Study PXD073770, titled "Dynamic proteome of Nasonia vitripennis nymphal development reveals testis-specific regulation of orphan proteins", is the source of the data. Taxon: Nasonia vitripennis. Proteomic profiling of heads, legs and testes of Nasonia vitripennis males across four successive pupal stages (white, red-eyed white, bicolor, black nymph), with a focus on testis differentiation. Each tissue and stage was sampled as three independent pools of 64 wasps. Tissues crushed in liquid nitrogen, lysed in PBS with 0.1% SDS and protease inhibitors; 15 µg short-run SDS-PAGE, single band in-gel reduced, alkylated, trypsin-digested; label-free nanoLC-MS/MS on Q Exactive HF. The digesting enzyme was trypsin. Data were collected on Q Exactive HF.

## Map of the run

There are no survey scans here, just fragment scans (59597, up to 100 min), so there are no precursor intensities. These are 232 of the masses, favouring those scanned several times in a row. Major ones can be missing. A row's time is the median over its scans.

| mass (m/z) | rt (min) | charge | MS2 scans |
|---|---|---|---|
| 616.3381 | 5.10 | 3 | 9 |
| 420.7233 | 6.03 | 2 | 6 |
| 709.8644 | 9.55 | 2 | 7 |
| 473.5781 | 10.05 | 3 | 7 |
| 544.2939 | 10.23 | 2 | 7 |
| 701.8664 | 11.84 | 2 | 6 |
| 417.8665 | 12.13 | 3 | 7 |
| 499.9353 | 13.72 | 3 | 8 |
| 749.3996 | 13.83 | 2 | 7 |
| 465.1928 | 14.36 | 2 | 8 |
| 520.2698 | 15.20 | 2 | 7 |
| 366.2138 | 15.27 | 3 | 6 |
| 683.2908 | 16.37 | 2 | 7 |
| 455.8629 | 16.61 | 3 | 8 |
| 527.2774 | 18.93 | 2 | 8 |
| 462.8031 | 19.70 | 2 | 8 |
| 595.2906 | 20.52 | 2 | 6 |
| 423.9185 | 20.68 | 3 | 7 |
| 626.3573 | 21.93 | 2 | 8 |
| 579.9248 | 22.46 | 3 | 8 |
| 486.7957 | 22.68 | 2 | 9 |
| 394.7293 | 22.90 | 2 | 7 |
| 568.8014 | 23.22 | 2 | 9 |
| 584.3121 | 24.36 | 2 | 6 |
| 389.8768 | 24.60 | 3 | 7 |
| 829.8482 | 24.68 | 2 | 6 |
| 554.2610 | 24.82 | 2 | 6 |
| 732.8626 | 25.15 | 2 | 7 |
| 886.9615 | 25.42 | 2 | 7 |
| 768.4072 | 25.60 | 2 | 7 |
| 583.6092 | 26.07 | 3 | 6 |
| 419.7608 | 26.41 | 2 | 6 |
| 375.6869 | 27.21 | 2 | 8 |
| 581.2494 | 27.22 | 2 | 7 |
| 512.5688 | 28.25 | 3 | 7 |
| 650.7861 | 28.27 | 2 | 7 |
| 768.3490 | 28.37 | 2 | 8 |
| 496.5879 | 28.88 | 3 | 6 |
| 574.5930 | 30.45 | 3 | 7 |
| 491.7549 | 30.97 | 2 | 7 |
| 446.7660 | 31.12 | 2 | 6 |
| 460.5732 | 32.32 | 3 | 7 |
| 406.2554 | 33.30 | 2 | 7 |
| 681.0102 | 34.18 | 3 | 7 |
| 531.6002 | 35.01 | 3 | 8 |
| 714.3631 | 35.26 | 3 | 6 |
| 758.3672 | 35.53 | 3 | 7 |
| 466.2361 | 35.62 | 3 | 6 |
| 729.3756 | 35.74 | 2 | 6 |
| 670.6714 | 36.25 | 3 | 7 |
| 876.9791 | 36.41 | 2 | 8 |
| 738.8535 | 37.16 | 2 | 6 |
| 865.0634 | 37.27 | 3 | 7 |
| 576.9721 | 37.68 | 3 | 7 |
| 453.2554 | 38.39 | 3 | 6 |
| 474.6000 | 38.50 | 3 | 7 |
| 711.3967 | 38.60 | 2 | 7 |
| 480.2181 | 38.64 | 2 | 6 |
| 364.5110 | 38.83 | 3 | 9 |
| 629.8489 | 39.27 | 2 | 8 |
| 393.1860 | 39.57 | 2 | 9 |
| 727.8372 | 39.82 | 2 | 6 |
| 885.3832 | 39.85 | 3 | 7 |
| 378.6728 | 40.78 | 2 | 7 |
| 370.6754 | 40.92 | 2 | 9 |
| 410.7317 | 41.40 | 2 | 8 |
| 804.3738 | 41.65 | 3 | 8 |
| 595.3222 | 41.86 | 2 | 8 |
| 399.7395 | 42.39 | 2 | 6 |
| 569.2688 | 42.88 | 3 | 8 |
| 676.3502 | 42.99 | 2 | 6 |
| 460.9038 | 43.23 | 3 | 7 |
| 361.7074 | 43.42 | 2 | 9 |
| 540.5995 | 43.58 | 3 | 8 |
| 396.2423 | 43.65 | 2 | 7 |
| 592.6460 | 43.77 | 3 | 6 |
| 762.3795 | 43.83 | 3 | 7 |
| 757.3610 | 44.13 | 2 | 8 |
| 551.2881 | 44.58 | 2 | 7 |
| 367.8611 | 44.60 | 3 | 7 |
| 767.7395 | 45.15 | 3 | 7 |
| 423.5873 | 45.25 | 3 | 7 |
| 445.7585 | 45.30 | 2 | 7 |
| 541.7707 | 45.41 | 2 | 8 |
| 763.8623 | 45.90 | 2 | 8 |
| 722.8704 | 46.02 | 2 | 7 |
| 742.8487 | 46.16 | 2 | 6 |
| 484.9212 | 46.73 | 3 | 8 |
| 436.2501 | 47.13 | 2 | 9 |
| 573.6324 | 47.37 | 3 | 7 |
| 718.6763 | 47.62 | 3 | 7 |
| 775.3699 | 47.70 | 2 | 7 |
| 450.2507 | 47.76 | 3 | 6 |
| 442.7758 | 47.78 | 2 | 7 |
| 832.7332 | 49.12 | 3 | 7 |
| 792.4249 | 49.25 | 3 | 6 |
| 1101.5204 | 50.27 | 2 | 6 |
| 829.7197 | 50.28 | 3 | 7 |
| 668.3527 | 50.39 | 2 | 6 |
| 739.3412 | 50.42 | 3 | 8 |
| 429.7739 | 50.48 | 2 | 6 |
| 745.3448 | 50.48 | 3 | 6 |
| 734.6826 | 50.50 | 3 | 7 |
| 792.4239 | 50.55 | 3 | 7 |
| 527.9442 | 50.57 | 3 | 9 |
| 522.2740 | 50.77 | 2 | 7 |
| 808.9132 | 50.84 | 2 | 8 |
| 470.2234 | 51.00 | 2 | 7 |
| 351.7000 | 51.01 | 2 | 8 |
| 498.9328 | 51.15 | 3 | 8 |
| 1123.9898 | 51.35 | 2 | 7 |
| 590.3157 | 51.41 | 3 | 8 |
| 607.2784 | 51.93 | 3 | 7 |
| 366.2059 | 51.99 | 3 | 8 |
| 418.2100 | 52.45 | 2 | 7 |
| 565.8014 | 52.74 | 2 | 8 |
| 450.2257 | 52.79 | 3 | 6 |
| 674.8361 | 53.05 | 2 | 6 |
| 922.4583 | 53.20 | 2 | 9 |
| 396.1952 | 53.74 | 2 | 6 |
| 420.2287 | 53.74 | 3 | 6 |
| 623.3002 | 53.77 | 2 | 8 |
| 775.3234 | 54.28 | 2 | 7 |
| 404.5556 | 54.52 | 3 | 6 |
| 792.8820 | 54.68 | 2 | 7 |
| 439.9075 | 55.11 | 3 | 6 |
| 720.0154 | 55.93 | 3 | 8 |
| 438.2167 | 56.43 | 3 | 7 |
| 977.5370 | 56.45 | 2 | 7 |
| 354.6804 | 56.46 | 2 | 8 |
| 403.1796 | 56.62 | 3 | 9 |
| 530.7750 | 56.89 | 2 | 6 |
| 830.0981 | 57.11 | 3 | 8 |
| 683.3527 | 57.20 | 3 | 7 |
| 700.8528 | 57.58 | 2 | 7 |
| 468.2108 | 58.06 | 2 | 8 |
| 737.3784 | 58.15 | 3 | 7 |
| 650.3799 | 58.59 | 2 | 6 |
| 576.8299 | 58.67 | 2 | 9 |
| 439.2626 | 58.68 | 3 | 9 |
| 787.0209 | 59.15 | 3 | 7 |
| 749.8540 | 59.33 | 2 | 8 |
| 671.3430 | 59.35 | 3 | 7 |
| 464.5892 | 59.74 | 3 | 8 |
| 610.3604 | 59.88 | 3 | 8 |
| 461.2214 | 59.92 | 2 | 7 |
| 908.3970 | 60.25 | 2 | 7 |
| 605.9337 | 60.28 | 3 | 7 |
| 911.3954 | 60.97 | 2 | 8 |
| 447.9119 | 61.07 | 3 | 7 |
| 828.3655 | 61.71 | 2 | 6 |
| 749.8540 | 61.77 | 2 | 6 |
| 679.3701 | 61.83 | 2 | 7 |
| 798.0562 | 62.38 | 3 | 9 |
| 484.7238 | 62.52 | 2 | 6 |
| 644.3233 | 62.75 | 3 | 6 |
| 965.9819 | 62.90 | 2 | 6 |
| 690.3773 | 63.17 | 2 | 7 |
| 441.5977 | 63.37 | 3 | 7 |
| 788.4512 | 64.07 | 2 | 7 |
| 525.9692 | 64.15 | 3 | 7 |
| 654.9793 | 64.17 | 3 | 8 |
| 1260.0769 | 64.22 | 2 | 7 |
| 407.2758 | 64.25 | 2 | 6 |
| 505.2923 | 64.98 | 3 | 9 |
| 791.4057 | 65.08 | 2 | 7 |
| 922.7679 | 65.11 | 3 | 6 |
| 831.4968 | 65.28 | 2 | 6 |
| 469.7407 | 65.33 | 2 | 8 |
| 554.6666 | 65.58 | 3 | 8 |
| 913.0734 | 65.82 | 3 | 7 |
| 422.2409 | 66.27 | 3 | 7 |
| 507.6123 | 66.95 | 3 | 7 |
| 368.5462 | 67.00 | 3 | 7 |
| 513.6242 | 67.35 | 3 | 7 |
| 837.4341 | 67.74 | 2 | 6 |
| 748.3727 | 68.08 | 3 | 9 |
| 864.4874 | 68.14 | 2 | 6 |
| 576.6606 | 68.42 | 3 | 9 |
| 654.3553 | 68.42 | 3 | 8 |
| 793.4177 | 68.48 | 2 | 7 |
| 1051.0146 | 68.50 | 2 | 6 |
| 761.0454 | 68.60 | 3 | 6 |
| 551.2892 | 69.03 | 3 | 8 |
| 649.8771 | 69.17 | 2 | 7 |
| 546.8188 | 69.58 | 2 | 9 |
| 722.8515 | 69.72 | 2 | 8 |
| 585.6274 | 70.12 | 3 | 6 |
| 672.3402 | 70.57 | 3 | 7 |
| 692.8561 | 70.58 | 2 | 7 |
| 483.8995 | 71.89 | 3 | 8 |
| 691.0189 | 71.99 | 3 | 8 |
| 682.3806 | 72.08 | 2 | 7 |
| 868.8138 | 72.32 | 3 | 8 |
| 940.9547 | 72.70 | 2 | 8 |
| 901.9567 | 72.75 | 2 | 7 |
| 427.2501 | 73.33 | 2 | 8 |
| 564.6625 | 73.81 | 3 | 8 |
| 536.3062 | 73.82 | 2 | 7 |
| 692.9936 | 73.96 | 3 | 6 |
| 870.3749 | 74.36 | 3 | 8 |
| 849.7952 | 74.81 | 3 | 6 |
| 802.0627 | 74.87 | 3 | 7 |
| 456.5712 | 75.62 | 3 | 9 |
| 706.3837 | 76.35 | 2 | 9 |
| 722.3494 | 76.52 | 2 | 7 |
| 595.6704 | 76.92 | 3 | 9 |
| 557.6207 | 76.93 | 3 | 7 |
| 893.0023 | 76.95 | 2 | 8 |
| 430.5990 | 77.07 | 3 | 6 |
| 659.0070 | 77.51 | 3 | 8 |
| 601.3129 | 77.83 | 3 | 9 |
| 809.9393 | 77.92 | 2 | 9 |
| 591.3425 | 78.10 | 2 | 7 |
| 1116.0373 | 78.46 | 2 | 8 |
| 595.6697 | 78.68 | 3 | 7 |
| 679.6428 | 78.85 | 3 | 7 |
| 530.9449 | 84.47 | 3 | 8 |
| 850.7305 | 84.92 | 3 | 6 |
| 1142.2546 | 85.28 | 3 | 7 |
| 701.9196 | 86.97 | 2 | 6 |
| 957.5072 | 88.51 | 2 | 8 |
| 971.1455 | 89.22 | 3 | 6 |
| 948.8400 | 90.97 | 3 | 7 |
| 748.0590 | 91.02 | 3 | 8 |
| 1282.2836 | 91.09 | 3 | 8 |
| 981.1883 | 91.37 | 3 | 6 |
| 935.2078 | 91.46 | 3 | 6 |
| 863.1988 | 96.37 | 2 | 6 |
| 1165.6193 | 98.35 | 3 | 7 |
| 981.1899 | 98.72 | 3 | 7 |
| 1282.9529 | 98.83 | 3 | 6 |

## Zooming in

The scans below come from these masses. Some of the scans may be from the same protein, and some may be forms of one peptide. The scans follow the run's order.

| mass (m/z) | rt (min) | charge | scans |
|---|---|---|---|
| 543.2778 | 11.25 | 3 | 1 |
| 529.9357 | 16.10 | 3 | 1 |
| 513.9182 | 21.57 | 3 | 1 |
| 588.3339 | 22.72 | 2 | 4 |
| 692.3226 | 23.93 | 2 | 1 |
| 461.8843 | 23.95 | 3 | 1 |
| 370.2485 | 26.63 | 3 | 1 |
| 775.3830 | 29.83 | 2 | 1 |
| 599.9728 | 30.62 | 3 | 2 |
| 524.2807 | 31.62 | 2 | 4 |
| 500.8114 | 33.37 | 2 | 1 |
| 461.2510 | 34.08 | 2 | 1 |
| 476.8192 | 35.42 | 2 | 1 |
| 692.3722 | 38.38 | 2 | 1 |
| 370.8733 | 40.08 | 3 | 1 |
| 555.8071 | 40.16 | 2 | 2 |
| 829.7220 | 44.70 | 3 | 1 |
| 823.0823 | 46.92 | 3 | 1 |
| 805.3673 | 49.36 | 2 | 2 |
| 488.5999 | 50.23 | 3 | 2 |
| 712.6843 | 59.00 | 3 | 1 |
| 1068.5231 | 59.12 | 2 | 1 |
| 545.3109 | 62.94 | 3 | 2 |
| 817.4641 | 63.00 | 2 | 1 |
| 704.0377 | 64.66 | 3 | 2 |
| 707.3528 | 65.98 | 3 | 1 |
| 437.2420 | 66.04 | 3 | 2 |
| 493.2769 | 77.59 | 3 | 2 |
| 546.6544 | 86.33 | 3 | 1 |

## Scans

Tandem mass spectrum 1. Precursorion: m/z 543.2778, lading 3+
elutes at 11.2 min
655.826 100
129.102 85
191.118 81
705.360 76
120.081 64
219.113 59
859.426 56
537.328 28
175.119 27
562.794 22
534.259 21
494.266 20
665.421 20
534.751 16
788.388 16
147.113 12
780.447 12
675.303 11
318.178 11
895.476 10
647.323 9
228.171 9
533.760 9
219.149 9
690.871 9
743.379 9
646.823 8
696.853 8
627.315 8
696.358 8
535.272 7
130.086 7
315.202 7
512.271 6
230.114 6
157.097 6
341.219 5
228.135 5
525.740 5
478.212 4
Possible identities:
#1 AFVGETQDDKPHKR, firm, 99%
Protein: Arrestin C-terminal-like domain-containing protein (A0A7M7QLD5)
Fragment matches: 175.12: y1; 537.33: y4; 665.42: y5; 780.45: y6; 895.48: y7; 512.27: y8²⁺; 562.79: y9²⁺; 627.32: y10²⁺; 655.83: y11²⁺; 705.36: y12²⁺; 219.11: b2; 318.18: b3; 646.82: y11-H2O²⁺; 696.36: y12-H2O²⁺; 696.85: y12-NH3²⁺; 191.12: a2; 129.10: internal VG-CO; 157.10: internal VG; 230.11: internal TQ; 120.08: immonium F; 647.32: y11-H2O²⁺+i

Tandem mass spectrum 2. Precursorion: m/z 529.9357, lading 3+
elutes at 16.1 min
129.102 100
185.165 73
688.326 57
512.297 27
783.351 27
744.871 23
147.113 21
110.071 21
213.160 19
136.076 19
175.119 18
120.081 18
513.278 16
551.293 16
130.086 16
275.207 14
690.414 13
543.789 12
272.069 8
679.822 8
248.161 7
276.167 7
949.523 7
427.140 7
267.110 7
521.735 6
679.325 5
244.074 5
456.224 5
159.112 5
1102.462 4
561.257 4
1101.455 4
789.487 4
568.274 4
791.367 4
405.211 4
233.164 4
Possible identities:
#1 VIC[+57.0215]EHC[+57.0215]VTTNVKK, firm, 99%
Protein: Transcriptional repressor p66 coiled-coil MBD2-interaction domain-containing protein (A0A7M7HFS1)
Fragment matches: 147.11: y1; 275.21: y2; 690.41: y6; 789.49: y7; 949.52: y8; 543.79: y9²⁺; 688.33: y11²⁺; 744.87: y12²⁺; 213.16: b2; 129.10: y1-H2O; 130.09: y1-NH3; 679.33: y11-H2O²⁺; 185.17: a2; 267.11: internal EH; 427.14: internal C[+57.0215]EH; 110.07: immonium H; 679.82: y11-H2O²⁺+i

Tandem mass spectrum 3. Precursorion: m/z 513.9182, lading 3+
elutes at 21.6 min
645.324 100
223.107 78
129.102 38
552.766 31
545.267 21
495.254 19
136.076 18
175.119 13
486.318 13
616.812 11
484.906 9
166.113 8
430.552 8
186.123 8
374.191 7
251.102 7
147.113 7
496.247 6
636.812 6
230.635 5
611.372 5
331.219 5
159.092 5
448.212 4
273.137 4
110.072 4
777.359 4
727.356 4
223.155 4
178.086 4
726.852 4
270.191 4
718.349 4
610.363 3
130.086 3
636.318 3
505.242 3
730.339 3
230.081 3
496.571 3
Possible identities:
#1 SYGKDLESAEERR, firm, 99%
Protein: PCI domain-containing protein (100114055, A0A7M7G7B9)
Fragment matches: 175.12: y1; 331.22: y2; 166.11: y2²⁺; 230.64: y3²⁺; 374.19: y6²⁺; 495.25: y8²⁺; 552.77: y9²⁺; 616.81: y10²⁺; 645.32: y11²⁺; 430.55: y11³⁺; 726.85: y12²⁺; 484.91: y12³⁺; 251.10: b2; 636.32: y11-H2O²⁺; 636.81: y11-NH3²⁺; 718.35: y12-NH3²⁺; 223.11: a2; 186.12: internal GK; 136.08: immonium Y; 727.36: y12²⁺+i

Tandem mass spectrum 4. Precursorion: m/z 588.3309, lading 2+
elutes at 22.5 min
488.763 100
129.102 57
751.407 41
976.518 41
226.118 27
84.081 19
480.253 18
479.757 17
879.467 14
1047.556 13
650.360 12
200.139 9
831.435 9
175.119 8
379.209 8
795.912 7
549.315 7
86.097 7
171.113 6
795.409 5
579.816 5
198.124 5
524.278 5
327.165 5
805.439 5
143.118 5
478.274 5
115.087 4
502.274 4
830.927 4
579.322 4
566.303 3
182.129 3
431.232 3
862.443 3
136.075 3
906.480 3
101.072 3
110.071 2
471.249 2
Possible identities:
#1 KAPQTTAVGFR, firm, 99%
Protein: PCI domain-containing protein (100114055, A0A7M7G7B9)
Fragment matches: 175.12: y1; 379.21: y3; 478.27: y4; 549.32: y5; 650.36: y6; 751.41: y7; 879.47: y8; 976.52: y9; 488.76: y9²⁺; 1047.56: y10; 524.28: y10²⁺; 200.14: b2; 862.44: y8-NH3; 431.23: y8-H2O²⁺; 479.76: y9-H2O²⁺; 480.25: y9-NH3²⁺; 182.13: b2-H2O; 579.32: precursor-H2O²⁺; 579.82: precursor-NH3²⁺; 143.12: internal AV-CO; 171.11: internal AV; 198.12: internal PQ-CO; 226.12: internal PQ; 327.17: internal PQT; 84.08: immonium K-NH3; 101.07: immonium Q

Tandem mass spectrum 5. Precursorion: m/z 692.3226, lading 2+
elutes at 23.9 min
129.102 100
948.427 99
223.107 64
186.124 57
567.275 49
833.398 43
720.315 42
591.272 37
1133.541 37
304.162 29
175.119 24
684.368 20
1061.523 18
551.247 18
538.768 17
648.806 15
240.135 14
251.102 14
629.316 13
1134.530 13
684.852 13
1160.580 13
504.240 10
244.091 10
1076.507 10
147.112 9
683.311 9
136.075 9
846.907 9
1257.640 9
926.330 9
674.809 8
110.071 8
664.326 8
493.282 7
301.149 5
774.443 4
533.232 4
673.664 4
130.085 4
Compared with scan 3, the neutral mass is about 156.10 Da lighter. Recurring here: that scan's b2 and y1. Shifted by that mass, divided by the ion's charge: that scan's y10²⁺ to 538.77 (y9²⁺ here), y11²⁺ to 567.28 (y10²⁺ here), y12²⁺ to 648.81 (y11²⁺ here).
Possible identities:
#1 SYGKDLESAEER, firm, 99%
Protein: PCI domain-containing protein (100114055, A0A7M7G7B9)
Fragment matches: 175.12: y1; 304.16: y2; 504.24: y4; 591.27: y5; 720.32: y6; 833.40: y7; 948.43: y8; 538.77: y9²⁺; 1133.54: y10; 567.28: y10²⁺; 648.81: y11²⁺; 251.10: b2; 551.25: b5; 664.33: b6; 533.23: b5-H2O; 223.11: a2; 683.31: precursor-H2O²⁺; 186.12: internal GK; 301.15: internal GKD; 136.08: immonium Y

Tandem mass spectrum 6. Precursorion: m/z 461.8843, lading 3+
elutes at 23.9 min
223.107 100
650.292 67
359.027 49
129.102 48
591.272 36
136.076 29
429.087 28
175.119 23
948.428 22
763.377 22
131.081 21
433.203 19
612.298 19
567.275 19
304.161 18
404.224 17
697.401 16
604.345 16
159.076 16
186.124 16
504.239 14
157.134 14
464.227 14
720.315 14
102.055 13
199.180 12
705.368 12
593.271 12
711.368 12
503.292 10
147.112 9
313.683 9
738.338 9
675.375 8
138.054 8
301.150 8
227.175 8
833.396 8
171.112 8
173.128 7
Same neutral mass as scan 5, in a different charge state and at about the same time. Recurring here: scan 5's y1, y2, y4, y5, y6, y7, y8 and y10²⁺.
Possible identities:
#1 SYGKDLESAEER, firm, 99%
Protein: PCI domain-containing protein (100114055, A0A7M7G7B9)
Fragment matches: 175.12: y1; 304.16: y2; 433.20: y3; 504.24: y4; 591.27: y5; 720.32: y6; 833.40: y7; 948.43: y8; 567.28: y10²⁺; 223.11: a2; 301.15: internal GKD; 102.06: immonium E; 136.08: immonium Y
Likely co-fragmented peptide: SAIGEGMTR (2+, m/z 461.23): 159.08: b2; 464.23: y4; 593.27: y5; 650.29: y6; 763.38: y7

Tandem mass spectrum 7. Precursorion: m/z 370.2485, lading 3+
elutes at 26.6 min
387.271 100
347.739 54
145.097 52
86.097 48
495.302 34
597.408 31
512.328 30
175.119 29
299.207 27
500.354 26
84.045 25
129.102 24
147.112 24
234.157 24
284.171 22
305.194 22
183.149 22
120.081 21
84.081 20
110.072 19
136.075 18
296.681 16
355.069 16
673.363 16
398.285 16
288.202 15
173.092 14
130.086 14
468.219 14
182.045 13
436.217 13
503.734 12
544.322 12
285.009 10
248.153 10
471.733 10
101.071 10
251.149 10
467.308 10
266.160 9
Possible identities:
#1 RKLNPIVLR, firm, 99%
Protein: PCI domain-containing protein (100114055, A0A7M7G7B9)
Fragment matches: 175.12: y1; 288.20: y2; 387.27: y3; 500.35: y4; 597.41: y5; 299.21: y5²⁺; 398.29: b3; 512.33: b4; 305.19: b5²⁺; 495.30: b4-NH3; 248.15: b4-NH3²⁺; 296.68: b5-NH3²⁺; 84.08: immonium K-NH3; 86.10: immonium L/I

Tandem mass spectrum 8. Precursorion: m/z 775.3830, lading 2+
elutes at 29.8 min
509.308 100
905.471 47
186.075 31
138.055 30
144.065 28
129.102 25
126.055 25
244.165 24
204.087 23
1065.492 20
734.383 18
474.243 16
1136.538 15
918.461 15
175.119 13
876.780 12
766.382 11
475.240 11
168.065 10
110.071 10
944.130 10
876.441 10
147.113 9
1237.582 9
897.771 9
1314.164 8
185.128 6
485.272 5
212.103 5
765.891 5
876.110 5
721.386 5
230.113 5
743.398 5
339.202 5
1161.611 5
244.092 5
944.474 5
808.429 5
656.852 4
Possible identities:
#1 LAQTAC[+57.0215]PSPDPPAPK, good, 90%
Protein: Transcriptional repressor p66 coiled-coil MBD2-interaction domain-containing protein (A0A7M7HFS1)
Fragment matches: 147.11: y1; 244.17: y2; 509.31: y5; 721.39: y7; 905.47: y9; 1065.49: y10; 1136.54: y11; 1237.58: y12; 185.13: b2; 485.27: b5; 129.10: y1-H2O; 766.38: precursor-H2O²⁺; 212.10: internal QT-H2O; 230.11: internal QT

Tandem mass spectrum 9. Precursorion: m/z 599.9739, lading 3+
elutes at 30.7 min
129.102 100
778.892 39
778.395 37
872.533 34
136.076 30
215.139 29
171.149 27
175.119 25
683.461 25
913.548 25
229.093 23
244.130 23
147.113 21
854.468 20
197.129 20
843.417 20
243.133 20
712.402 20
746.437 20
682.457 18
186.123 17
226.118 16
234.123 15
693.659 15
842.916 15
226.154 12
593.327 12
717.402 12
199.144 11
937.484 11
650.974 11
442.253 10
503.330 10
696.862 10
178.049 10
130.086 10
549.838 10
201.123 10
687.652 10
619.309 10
Possible identities:
#1 LEYSDAHKHLVQAMR, good, 90%
Protein: PCI domain-containing protein (100114055, A0A7M7G7B9)
Fragment matches: 175.12: y1; 717.40: y6; 854.47: y7; 696.86: y12²⁺; 778.40: y13²⁺; 842.92: y14²⁺; 243.13: b2; 215.14: a2; 136.08: immonium Y; 778.89: y13²⁺+i; 843.42: y14²⁺+i

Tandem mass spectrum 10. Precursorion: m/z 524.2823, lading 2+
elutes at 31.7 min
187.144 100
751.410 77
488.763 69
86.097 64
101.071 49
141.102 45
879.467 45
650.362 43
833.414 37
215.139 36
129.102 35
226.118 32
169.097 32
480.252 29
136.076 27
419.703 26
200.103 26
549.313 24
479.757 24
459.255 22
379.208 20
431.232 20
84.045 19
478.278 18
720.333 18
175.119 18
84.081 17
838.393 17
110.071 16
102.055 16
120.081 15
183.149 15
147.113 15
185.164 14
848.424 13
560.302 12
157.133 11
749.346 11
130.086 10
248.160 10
Compared with scan 4, the neutral mass is about 128.10 Da lighter. Shared peaks include scan 4's y1, y3, y4, y5, y6, y7, y8 and y9²⁺.
Possible identities:
#1 APQTTAVGFR, firm, 99%
Protein: PCI domain-containing protein (100114055, A0A7M7G7B9)
Fragment matches: 175.12: y1; 379.21: y3; 478.28: y4; 549.31: y5; 650.36: y6; 751.41: y7; 879.47: y8; 488.76: y9²⁺; 169.10: b2; 431.23: y8-H2O²⁺; 479.76: y9-H2O²⁺; 480.25: y9-NH3²⁺; 141.10: a2; 226.12: internal PQ; 84.05: immonium Q-NH3; 101.07: immonium Q; 120.08: immonium F
Likely co-fragmented peptide: TILC[+57.0215]TPTGGK (2+, m/z 524.28): 147.11: y1; 215.14: b2; 459.26: y5; 560.30: y6; 720.33: y7; 833.41: y8

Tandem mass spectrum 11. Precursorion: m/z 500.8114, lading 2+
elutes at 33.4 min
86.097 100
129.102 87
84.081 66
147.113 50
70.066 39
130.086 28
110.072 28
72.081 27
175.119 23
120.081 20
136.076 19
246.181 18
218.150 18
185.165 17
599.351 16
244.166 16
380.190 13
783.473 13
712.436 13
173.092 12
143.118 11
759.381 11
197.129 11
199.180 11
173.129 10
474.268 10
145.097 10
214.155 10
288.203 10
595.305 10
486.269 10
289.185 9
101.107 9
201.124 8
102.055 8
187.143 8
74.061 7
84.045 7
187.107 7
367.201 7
Possible identities:
#1 RTIDLIAAK, firm, 99%
Protein: PCI domain-containing protein (100114055, A0A7M7G7B9)
Fragment matches: 147.11: y1; 218.15: y2; 289.19: y3; 486.27: b4; 599.35: b5; 712.44: b6; 783.47: b7; 129.10: y1-H2O; 130.09: y1-NH3; 201.12: y2-NH3; 74.06: immonium T; 84.08: immonium K-NH3; 86.10: immonium L/I; 101.11: immonium K

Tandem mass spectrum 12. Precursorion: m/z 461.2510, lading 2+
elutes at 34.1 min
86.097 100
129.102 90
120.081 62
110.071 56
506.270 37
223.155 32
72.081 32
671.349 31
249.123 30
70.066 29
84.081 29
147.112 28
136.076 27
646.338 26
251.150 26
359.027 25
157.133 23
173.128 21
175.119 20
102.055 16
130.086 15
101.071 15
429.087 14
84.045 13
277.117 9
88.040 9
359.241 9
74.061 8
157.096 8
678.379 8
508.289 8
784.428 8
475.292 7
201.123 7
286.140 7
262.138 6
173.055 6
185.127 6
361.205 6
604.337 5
Possible identities:
#1 HLYYLGR, good, 95%
Protein: PCI domain-containing protein (100114055, A0A7M7G7B9)
Fragment matches: 175.12: y1; 508.29: y4; 671.35: y5; 784.43: y6; 251.15: b2; 223.16: a2; 86.10: immonium L/I; 110.07: immonium H; 136.08: immonium Y

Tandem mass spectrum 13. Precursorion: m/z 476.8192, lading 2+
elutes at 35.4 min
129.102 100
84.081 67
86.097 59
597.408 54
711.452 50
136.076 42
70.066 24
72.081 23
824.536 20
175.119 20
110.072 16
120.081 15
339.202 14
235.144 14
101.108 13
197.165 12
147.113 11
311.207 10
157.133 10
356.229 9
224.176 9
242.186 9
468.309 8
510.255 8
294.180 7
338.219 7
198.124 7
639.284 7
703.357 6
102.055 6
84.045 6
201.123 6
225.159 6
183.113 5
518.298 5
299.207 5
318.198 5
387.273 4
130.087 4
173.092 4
Compared with scan 7, the neutral mass is about 156.10 Da lighter. The peaks in common include that scan's y1, y3, y5 and y5²⁺. Shifted by that mass: that scan's b3 to 242.19 (b2 here), b4 to 356.23 (b3 here).
Possible identities:
#1 KLNPIVLR, firm, 99%
Protein: PCI domain-containing protein (100114055, A0A7M7G7B9)
Fragment matches: 175.12: y1; 387.27: y3; 597.41: y5; 299.21: y5²⁺; 711.45: y6; 824.54: y7; 242.19: b2; 356.23: b3; 224.18: b2-H2O; 225.16: b2-NH3; 338.22: b3-H2O; 339.20: b3-NH3; 101.11: a1; 468.31: precursor-NH3²⁺; 70.07: immonium P; 72.08: immonium V; 84.08: immonium K-NH3; 86.10: immonium L/I

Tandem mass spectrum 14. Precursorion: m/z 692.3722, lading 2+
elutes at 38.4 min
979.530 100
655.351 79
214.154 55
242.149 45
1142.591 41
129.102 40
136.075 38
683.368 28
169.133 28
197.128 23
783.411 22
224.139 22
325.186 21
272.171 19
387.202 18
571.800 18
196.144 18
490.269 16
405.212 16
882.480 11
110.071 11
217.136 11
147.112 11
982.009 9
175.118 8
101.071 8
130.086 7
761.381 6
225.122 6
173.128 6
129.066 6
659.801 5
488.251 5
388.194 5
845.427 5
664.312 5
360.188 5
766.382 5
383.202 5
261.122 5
Possible identities:
#1 QIYPVQPGTQPR, firm, 99%
Protein: Arrestin C-terminal-like domain-containing protein (A0A7M7QLD5)
Fragment matches: 175.12: y1; 272.17: y2; 655.35: y6; 783.41: y7; 882.48: y8; 979.53: y9; 490.27: y9²⁺; 1142.59: y10; 571.80: y10²⁺; 242.15: b2; 405.21: b3; 383.20: y3-NH3; 766.38: y7-NH3; 224.14: b2-H2O; 225.12: b2-NH3; 387.20: b3-H2O; 101.07: a1; 214.15: a2; 683.37: precursor-H2O²⁺; 169.13: internal PV-CO; 197.13: internal PV; 261.12: internal YP; 325.19: internal PVQ; 360.19: internal YPV; 488.25: internal YPVQ; 136.08: immonium Y

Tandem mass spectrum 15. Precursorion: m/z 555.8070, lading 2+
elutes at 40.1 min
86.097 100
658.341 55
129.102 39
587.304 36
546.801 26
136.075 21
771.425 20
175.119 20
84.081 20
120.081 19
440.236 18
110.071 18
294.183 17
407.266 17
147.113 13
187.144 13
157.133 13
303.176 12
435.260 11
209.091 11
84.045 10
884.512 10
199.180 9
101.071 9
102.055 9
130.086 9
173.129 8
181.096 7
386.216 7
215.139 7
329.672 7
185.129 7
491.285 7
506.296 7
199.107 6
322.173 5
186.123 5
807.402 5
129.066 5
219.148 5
Possible identities:
#1 EPLLAFHQR, firm, 99%
Protein: PCI domain-containing protein (100114055, A0A7M7G7B9)
Fragment matches: 175.12: y1; 303.18: y2; 440.24: y3; 587.30: y4; 658.34: y5; 329.67: y5²⁺; 771.43: y6; 386.22: y6²⁺; 884.51: y7; 491.29: y8²⁺; 209.09: b2-H2O; 322.17: b3-H2O; 435.26: b4-H2O; 506.30: b5-H2O; 102.06: a1; 199.11: a2; 546.80: precursor-H2O²⁺; 157.13: internal LA-CO; 185.13: internal LA; 84.05: immonium E-H2O; 86.10: immonium L/I; 101.07: immonium Q; 110.07: immonium H; 120.08: immonium F

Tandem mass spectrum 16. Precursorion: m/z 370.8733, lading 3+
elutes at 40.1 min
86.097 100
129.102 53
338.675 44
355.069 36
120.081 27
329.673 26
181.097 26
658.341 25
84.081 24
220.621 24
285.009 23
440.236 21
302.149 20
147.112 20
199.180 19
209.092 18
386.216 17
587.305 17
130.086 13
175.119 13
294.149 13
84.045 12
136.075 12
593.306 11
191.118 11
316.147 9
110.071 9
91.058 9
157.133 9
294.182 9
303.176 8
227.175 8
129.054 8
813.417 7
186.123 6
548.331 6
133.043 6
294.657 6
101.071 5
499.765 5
The same neutral mass as scan 15, in a different charge state and at about the same time. Recurring here: scan 15's y1, y2, y3, y4, y5, y5²⁺ and y6²⁺.
Possible identities:
#1 EPLLAFHQR, firm, 99%
Protein: PCI domain-containing protein (100114055, A0A7M7G7B9)
Fragment matches: 175.12: y1; 303.18: y2; 440.24: y3; 220.62: y3²⁺; 587.31: y4; 658.34: y5; 329.67: y5²⁺; 386.22: y6²⁺; 209.09: b2-H2O; 199.18: internal LL-CO; 227.18: internal LL; 84.05: immonium E-H2O; 86.10: immonium L/I; 101.07: immonium Q; 110.07: immonium H; 120.08: immonium F

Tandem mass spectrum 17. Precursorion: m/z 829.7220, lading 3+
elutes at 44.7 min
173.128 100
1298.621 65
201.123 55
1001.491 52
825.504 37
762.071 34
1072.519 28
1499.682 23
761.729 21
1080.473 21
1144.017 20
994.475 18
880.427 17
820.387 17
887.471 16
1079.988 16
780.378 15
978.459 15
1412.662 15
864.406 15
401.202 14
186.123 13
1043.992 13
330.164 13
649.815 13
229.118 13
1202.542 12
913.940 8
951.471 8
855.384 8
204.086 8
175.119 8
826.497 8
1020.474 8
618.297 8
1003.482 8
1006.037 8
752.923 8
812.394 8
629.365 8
Possible identities:
#1 TVEAMEVEVSNPEAPNGEEAEKK, firm, 99%
Protein: PCI domain-containing protein (100114055, A0A7M7G7B9)
Fragment matches: 1001.49: y9; 1072.52: y10; 1298.62: y12; 649.82: y12²⁺; 1412.66: y13; 1499.68: y14; 864.41: y16²⁺; 913.94: y17²⁺; 978.46: y18²⁺; 1043.99: y19²⁺; 1144.02: y21²⁺; 201.12: b2; 330.16: b3; 401.20: b4; 173.13: a2; 229.12: internal VE

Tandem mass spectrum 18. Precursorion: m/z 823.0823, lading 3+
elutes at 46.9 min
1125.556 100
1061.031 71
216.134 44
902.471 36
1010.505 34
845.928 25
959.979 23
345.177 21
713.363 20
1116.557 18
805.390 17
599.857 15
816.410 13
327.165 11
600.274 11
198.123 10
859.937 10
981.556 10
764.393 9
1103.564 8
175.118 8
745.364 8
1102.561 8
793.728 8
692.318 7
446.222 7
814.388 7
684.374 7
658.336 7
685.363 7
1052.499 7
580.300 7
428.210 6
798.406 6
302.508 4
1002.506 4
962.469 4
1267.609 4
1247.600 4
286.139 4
Possible identities:
#1 SKETTDIYC[+57.0215]TREPLLAFHQR selected as M+2, firm, 99%
Protein: PCI domain-containing protein (100114055, A0A7M7G7B9)
Fragment matches: 175.12: y1; 658.34: y5; 981.56: y8; 684.37: y11²⁺; 764.39: y12²⁺; 845.93: y13²⁺; 902.47: y14²⁺; 959.98: y15²⁺; 1010.51: y16²⁺; 1061.03: y17²⁺; 1125.56: y18²⁺; 216.13: b2; 345.18: b3; 446.22: b4; 600.27: b10²⁺; 1052.50: y17-NH3²⁺; 1116.56: y18-H2O²⁺; 198.12: b2-H2O; 327.17: b3-H2O; 428.21: b4-H2O; 816.41: precursor-H2O³⁺

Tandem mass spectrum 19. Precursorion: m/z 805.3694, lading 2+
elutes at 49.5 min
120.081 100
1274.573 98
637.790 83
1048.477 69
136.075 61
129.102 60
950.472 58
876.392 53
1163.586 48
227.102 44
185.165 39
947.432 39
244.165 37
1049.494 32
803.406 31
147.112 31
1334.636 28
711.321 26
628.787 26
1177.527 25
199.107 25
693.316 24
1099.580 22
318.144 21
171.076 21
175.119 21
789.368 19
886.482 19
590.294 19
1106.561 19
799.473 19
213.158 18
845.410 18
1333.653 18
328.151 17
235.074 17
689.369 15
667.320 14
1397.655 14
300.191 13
Possible identities:
#1 STFPETASNNEWAR, firm, 99%
Protein: PCI domain-containing protein (100114055, A0A7M7G7B9)
Fragment matches: 175.12: y1; 789.37: y6; 876.39: y7; 947.43: y8; 1048.48: y9; 1177.53: y10; 1274.57: y11; 637.79: y11²⁺; 711.32: y12²⁺; 628.79: y11-H2O²⁺; 171.08: b2-H2O; 318.14: b3-H2O; 199.11: internal PE-CO; 227.10: internal PE; 328.15: internal PET; 120.08: immonium F
Likely co-fragmented peptide: IVSM[+15.9949]GGVFNVQM[+15.9949]APK (2+, m/z 805.41): 147.11: y1; 213.16: b2; 244.17: y2; 300.19: b3; 590.29: y5; 689.37: y6; 803.41: y7; 950.47: y8; 1106.56: y10; 1163.59: y11; 1397.66: y13

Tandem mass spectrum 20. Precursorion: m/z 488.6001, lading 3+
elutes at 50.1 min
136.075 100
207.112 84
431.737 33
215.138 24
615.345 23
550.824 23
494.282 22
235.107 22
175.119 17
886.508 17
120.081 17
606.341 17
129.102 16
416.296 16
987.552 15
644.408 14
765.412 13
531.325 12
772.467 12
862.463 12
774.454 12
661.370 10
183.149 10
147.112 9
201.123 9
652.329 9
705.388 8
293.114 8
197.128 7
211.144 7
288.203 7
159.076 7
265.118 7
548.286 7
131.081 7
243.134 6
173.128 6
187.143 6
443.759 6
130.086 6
Possible identities:
#1 AYELTNQLDKIR, firm, 99%
Protein: PCI domain-containing protein (100114055, A0A7M7G7B9)
Fragment matches: 175.12: y1; 288.20: y2; 416.30: y3; 531.33: y4; 644.41: y5; 772.47: y6; 886.51: y7; 443.76: y7²⁺; 987.55: y8; 494.28: y8²⁺; 550.82: y9²⁺; 615.35: y10²⁺; 235.11: b2; 606.34: y10-H2O²⁺; 207.11: a2; 187.14: internal LT-CO; 197.13: internal LT-H2O; 215.14: internal LT; 243.13: internal EL; 265.12: internal YE-CO; 293.11: internal YE; 136.08: immonium Y

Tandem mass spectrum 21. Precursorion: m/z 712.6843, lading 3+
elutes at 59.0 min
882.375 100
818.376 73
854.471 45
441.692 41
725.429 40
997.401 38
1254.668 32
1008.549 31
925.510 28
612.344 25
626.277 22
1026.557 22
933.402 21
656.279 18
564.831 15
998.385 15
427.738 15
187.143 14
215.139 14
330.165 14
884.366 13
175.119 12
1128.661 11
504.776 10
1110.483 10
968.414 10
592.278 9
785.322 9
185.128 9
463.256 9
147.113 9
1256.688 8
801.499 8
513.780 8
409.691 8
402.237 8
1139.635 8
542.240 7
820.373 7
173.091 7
Possible identities:
#1 AIRDGVIEATLDPENGYM[+15.9949]R, firm, 99%
Protein: PCI domain-containing protein (100114055, A0A7M7G7B9)
Fragment matches: 175.12: y1; 542.24: y4; 656.28: y5; 785.32: y6; 882.38: y7; 441.69: y7²⁺; 997.40: y8; 1110.48: y9; 185.13: b2; 612.34: b6; 725.43: b7; 854.47: b8; 427.74: b8²⁺; 925.51: b9; 463.26: b9²⁺; 1026.56: b10; 513.78: b10²⁺; 1139.64: b11; 1254.67: b12; 592.28: y5-CH4SO; 818.38: y7-CH4SO; 409.69: y7-CH4SO²⁺; 933.40: y8-CH4SO; 1008.55: b10-H2O; 504.78: b10-H2O²⁺; 173.09: internal AT; 187.14: internal TL-CO; 215.14: internal TL; 330.17: internal TLD

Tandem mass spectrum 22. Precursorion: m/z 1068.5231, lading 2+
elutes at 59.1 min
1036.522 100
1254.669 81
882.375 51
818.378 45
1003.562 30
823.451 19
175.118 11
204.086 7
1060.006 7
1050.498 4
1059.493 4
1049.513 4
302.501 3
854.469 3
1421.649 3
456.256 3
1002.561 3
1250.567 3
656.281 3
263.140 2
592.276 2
Same neutral mass as scan 21, at another charge and at about the same time. Shared peaks include scan 21's b8, b12, y1, y5 and y7.
Possible identities:
#1 AIRDGVIEATLDPENGYM[+15.9949]R, good, 90%
Protein: PCI domain-containing protein (100114055, A0A7M7G7B9)
Fragment matches: 175.12: y1; 656.28: y5; 882.38: y7; 456.26: b4; 854.47: b8; 1254.67: b12; 818.38: y7-CH4SO; 1036.52: precursor-CH4SO²⁺; 1060.01: precursor-NH3²⁺

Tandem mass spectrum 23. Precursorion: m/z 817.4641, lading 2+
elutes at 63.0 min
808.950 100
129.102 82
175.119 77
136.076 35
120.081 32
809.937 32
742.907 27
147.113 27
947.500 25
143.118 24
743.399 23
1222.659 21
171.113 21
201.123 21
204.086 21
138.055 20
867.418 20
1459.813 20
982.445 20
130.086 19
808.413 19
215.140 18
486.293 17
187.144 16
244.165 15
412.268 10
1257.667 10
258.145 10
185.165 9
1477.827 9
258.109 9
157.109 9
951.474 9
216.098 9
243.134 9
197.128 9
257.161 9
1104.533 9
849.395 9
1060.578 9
Possible identities:
#1 RALAPYFQLTQAVR, good, 90%
Protein: PCI domain-containing protein (100114055, A0A7M7G7B9)
Fragment matches: 175.12: y1; 1222.66: y10; 1477.83: y13; 412.27: b4; 947.50: b8; 1060.58: b9; 1459.81: b13; 157.11: y1-H2O; 257.16: y2-NH3; 808.95: precursor-NH3²⁺; 120.08: immonium F; 136.08: immonium Y

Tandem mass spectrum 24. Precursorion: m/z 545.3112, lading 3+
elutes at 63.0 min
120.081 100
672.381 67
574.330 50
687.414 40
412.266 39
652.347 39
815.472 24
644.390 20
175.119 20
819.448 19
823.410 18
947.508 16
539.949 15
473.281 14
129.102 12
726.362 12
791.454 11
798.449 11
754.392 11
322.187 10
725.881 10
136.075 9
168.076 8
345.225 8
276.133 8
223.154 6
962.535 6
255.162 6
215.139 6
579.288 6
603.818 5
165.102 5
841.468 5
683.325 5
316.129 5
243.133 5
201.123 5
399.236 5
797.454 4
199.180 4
Same neutral mass as scan 23, in a different charge state and at about the same time. Recurring here: scan 23's b4, b8 and y1.
Possible identities:
#1 RALAPYFQLTQAVR, firm, 99%
Protein: PCI domain-containing protein (100114055, A0A7M7G7B9)
Fragment matches: 175.12: y1; 345.23: y3; 473.28: y4; 574.33: y5; 687.41: y6; 815.47: y7; 962.54: y8; 412.27: b4; 255.16: b5²⁺; 672.38: b6; 819.45: b7; 947.51: b8; 797.45: y7-H2O; 798.45: y7-NH3; 399.24: y7-H2O²⁺; 644.39: a6; 791.45: a7; 215.14: internal LT; 276.13: internal FQ; 120.08: immonium F; 136.08: immonium Y

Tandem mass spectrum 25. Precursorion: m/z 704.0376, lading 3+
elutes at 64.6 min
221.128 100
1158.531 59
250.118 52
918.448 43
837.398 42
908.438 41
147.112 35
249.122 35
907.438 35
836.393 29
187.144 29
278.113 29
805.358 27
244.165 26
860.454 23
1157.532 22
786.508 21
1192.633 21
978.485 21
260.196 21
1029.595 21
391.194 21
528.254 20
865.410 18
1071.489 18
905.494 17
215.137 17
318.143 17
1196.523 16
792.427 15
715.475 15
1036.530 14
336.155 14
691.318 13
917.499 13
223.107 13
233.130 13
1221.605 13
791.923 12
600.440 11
Possible identities:
#1 NYLHYNLYDQADKLVLK, firm, 99%
Protein: PCI domain-containing protein (100114055, A0A7M7G7B9)
Fragment matches: 147.11: y1; 260.20: y2; 600.44: y5; 715.48: y6; 786.51: y7; 1029.60: y9; 791.92: y13²⁺; 860.45: y14²⁺; 278.11: b2; 391.19: b3; 528.25: b4; 691.32: b5; 805.36: b6; 918.45: b7; 1196.52: b9; 250.12: a2; 792.43: y13²⁺+i

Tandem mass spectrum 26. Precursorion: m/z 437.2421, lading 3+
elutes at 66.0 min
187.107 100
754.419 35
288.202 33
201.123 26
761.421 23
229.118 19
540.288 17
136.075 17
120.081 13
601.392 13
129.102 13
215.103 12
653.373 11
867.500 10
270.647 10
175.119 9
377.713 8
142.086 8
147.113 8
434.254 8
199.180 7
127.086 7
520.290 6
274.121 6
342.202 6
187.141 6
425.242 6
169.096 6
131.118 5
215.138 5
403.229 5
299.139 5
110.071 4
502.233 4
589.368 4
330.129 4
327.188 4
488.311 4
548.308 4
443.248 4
Possible identities:
#1 DVDLITIHDLR, firm, 99%
Protein: PCI domain-containing protein (100114055, A0A7M7G7B9)
Fragment matches: 175.12: y1; 288.20: y2; 403.23: y3; 540.29: y4; 270.65: y4²⁺; 653.37: y5; 327.19: y5²⁺; 754.42: y6; 377.71: y6²⁺; 867.50: y7; 434.25: y7²⁺; 548.31: y9²⁺; 215.10: b2; 330.13: b3; 187.11: a2; 201.12: internal DL-CO; 215.14: internal IT; 229.12: internal DL; 342.20: internal DLI; 443.25: internal DLIT; 110.07: immonium H

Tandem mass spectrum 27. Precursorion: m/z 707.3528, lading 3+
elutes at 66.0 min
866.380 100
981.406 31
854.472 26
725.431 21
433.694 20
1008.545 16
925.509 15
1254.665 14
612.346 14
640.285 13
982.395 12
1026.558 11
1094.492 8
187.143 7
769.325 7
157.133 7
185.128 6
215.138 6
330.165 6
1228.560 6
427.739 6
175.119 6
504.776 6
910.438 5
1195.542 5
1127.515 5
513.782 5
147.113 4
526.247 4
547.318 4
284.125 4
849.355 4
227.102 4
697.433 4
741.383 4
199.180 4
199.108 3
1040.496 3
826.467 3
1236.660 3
Relative to scan 21, the neutral mass is about 15.99 Da lighter. Shared peaks include scan 21's b7, b8, b8²⁺, b9, b10, b10²⁺, b12 and y1. Shifted by that mass, divided by the ion's charge: scan 21's y4 to 526.25, y5 to 640.29, y6 to 769.33, y7 to 866.38, y7²⁺ to 433.69.
Possible identities:
#1 AIRDGVIEATLDPENGYMR, firm, 99%
Protein: PCI domain-containing protein (100114055, A0A7M7G7B9)
Fragment matches: 175.12: y1; 526.25: y4; 640.29: y5; 769.33: y6; 866.38: y7; 433.69: y7²⁺; 981.41: y8; 1094.49: y9; 1195.54: y10; 185.13: b2; 612.35: b6; 725.43: b7; 854.47: b8; 427.74: b8²⁺; 925.51: b9; 1026.56: b10; 513.78: b10²⁺; 1254.67: b12; 849.36: y7-NH3; 1008.55: b10-H2O; 504.78: b10-H2O²⁺; 1236.66: b12-H2O; 157.13: a2; 697.43: a7; 187.14: internal TL-CO; 199.11: internal PE-CO; 215.14: internal TL; 227.10: internal PE; 330.17: internal TLD

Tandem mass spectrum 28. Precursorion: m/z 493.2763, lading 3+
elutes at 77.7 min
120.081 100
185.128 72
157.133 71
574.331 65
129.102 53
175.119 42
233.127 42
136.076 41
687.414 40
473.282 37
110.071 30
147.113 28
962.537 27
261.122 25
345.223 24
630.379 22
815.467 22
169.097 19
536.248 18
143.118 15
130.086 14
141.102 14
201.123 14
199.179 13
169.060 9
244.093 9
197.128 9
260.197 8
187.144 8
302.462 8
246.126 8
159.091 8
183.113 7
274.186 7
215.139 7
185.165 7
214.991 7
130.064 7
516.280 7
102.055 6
Relative to scan 24, the neutral mass is about 156.10 Da lighter. The peaks in common include scan 24's y1, y3, y4, y5, y6, y7 and y8. Moved by the same mass: that scan's b6 to 516.28 (b5 here).
Possible identities:
#1 ALAPYFQLTQAVR, firm, 99%
Protein: PCI domain-containing protein (100114055, A0A7M7G7B9)
Fragment matches: 175.12: y1; 274.19: y2; 345.22: y3; 473.28: y4; 574.33: y5; 687.41: y6; 815.47: y7; 962.54: y8; 185.13: b2; 516.28: b5; 157.13: a2; 141.10: internal AP-CO; 169.10: internal AP; 187.14: internal LT-CO; 197.13: internal LT-H2O; 215.14: internal LT; 233.13: internal PY-CO; 261.12: internal PY; 536.25: internal PYFQ; 120.08: immonium F; 136.08: immonium Y

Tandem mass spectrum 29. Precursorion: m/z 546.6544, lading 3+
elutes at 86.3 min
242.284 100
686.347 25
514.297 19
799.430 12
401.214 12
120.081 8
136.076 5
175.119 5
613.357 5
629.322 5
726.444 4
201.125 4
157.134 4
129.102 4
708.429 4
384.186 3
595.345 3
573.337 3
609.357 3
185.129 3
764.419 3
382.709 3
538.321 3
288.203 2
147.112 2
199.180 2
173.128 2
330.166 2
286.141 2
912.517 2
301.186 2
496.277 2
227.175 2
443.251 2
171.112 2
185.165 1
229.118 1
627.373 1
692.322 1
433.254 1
Possible identities:
#1 LAVTVELLLGDIPER, firm, 99%
Protein: PCI domain-containing protein (100114055, A0A7M7G7B9)
Fragment matches: 175.12: y1; 401.21: y3; 514.30: y4; 629.32: y5; 686.35: y6; 799.43: y7; 912.52: y8; 185.13: b2; 613.36: b6; 726.44: b7; 384.19: y3-NH3; 595.35: b6-H2O; 708.43: b7-H2O; 157.13: a2; 286.14: internal LGD; 330.17: internal TVE; 443.25: internal TVEL

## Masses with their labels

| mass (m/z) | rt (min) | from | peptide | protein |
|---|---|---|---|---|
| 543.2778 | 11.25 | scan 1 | AFVGETQDDKPHKR | Arrestin C-terminal-like domain-containing protein (A0A7M7QLD5) |
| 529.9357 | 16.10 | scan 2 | VIC[+57.0215]EHC[+57.0215]VTTNVKK | Transcriptional repressor p66 coiled-coil MBD2-interaction domain-containing protein (A0A7M7HFS1) |
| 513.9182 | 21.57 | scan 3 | SYGKDLESAEERR | PCI domain-containing protein (A0A7M7G7B9) |
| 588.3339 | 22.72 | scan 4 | KAPQTTAVGFR | PCI domain-containing protein (A0A7M7G7B9) |
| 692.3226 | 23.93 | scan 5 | SYGKDLESAEER | PCI domain-containing protein (A0A7M7G7B9) |
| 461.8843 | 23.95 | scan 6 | SYGKDLESAEER | PCI domain-containing protein (A0A7M7G7B9) |
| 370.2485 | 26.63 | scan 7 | RKLNPIVLR | PCI domain-containing protein (A0A7M7G7B9) |
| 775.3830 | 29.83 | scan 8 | LAQTAC[+57.0215]PSPDPPAPK | Transcriptional repressor p66 coiled-coil MBD2-interaction domain-containing protein (A0A7M7HFS1) |
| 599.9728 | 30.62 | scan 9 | LEYSDAHKHLVQAMR | PCI domain-containing protein (A0A7M7G7B9) |
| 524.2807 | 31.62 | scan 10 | APQTTAVGFR | PCI domain-containing protein (A0A7M7G7B9) |
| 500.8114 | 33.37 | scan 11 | RTIDLIAAK | PCI domain-containing protein (A0A7M7G7B9) |
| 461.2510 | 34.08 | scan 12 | HLYYLGR | PCI domain-containing protein (A0A7M7G7B9) |
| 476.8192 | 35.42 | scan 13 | KLNPIVLR | PCI domain-containing protein (A0A7M7G7B9) |
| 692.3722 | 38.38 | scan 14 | QIYPVQPGTQPR | Arrestin C-terminal-like domain-containing protein (A0A7M7QLD5) |
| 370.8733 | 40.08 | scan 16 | EPLLAFHQR | PCI domain-containing protein (A0A7M7G7B9) |
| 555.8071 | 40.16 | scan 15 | EPLLAFHQR | PCI domain-containing protein (A0A7M7G7B9) |
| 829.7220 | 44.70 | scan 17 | TVEAMEVEVSNPEAPNGEEAEKK | PCI domain-containing protein (A0A7M7G7B9) |
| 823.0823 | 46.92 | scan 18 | SKETTDIYC[+57.0215]TREPLLAFHQR selected as M+2 | PCI domain-containing protein (A0A7M7G7B9) |
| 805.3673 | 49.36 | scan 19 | STFPETASNNEWAR | PCI domain-containing protein (A0A7M7G7B9) |
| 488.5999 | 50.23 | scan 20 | AYELTNQLDKIR | PCI domain-containing protein (A0A7M7G7B9) |
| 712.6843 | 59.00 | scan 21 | AIRDGVIEATLDPENGYM[+15.9949]R | PCI domain-containing protein (A0A7M7G7B9) |
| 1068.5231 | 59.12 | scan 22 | AIRDGVIEATLDPENGYM[+15.9949]R | PCI domain-containing protein (A0A7M7G7B9) |
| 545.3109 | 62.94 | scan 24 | RALAPYFQLTQAVR | PCI domain-containing protein (A0A7M7G7B9) |
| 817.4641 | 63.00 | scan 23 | RALAPYFQLTQAVR | PCI domain-containing protein (A0A7M7G7B9) |
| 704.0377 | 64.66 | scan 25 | NYLHYNLYDQADKLVLK | PCI domain-containing protein (A0A7M7G7B9) |
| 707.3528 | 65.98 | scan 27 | AIRDGVIEATLDPENGYMR | PCI domain-containing protein (A0A7M7G7B9) |
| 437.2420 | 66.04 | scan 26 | DVDLITIHDLR | PCI domain-containing protein (A0A7M7G7B9) |
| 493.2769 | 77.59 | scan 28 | ALAPYFQLTQAVR | PCI domain-containing protein (A0A7M7G7B9) |
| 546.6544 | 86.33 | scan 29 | LAVTVELLLGDIPER | PCI domain-containing protein (A0A7M7G7B9) |

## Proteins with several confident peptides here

- Scans 1 and 14: 2 peptides of Arrestin C-terminal-like domain-containing protein (A0A7M7QLD5). These scans cover residues 139-150 and 203-216 of its 507 residues.
- Scans 2 and 8: 2 peptides of Transcriptional repressor p66 coiled-coil MBD2-interaction domain-containing protein (A0A7M7HFS1). These scans cover residues 433-445 and 473-487 of its 643 residues.
- Scans 3, 4, 5, 6, 7, 9, 10, 11, 12, 13, 15, 16, 17, 18, 19, 20, 21, 22, 23, 24, 25, 26, 27, 28 and 29: 20 peptides of PCI domain-containing protein (100114055, A0A7M7G7B9). These scans cover residues 7-40, 70-78, 164-172, 180-191, 220-257, 263-288, 294-308, 318-331, 404-442 and 463-475 of its 497 residues.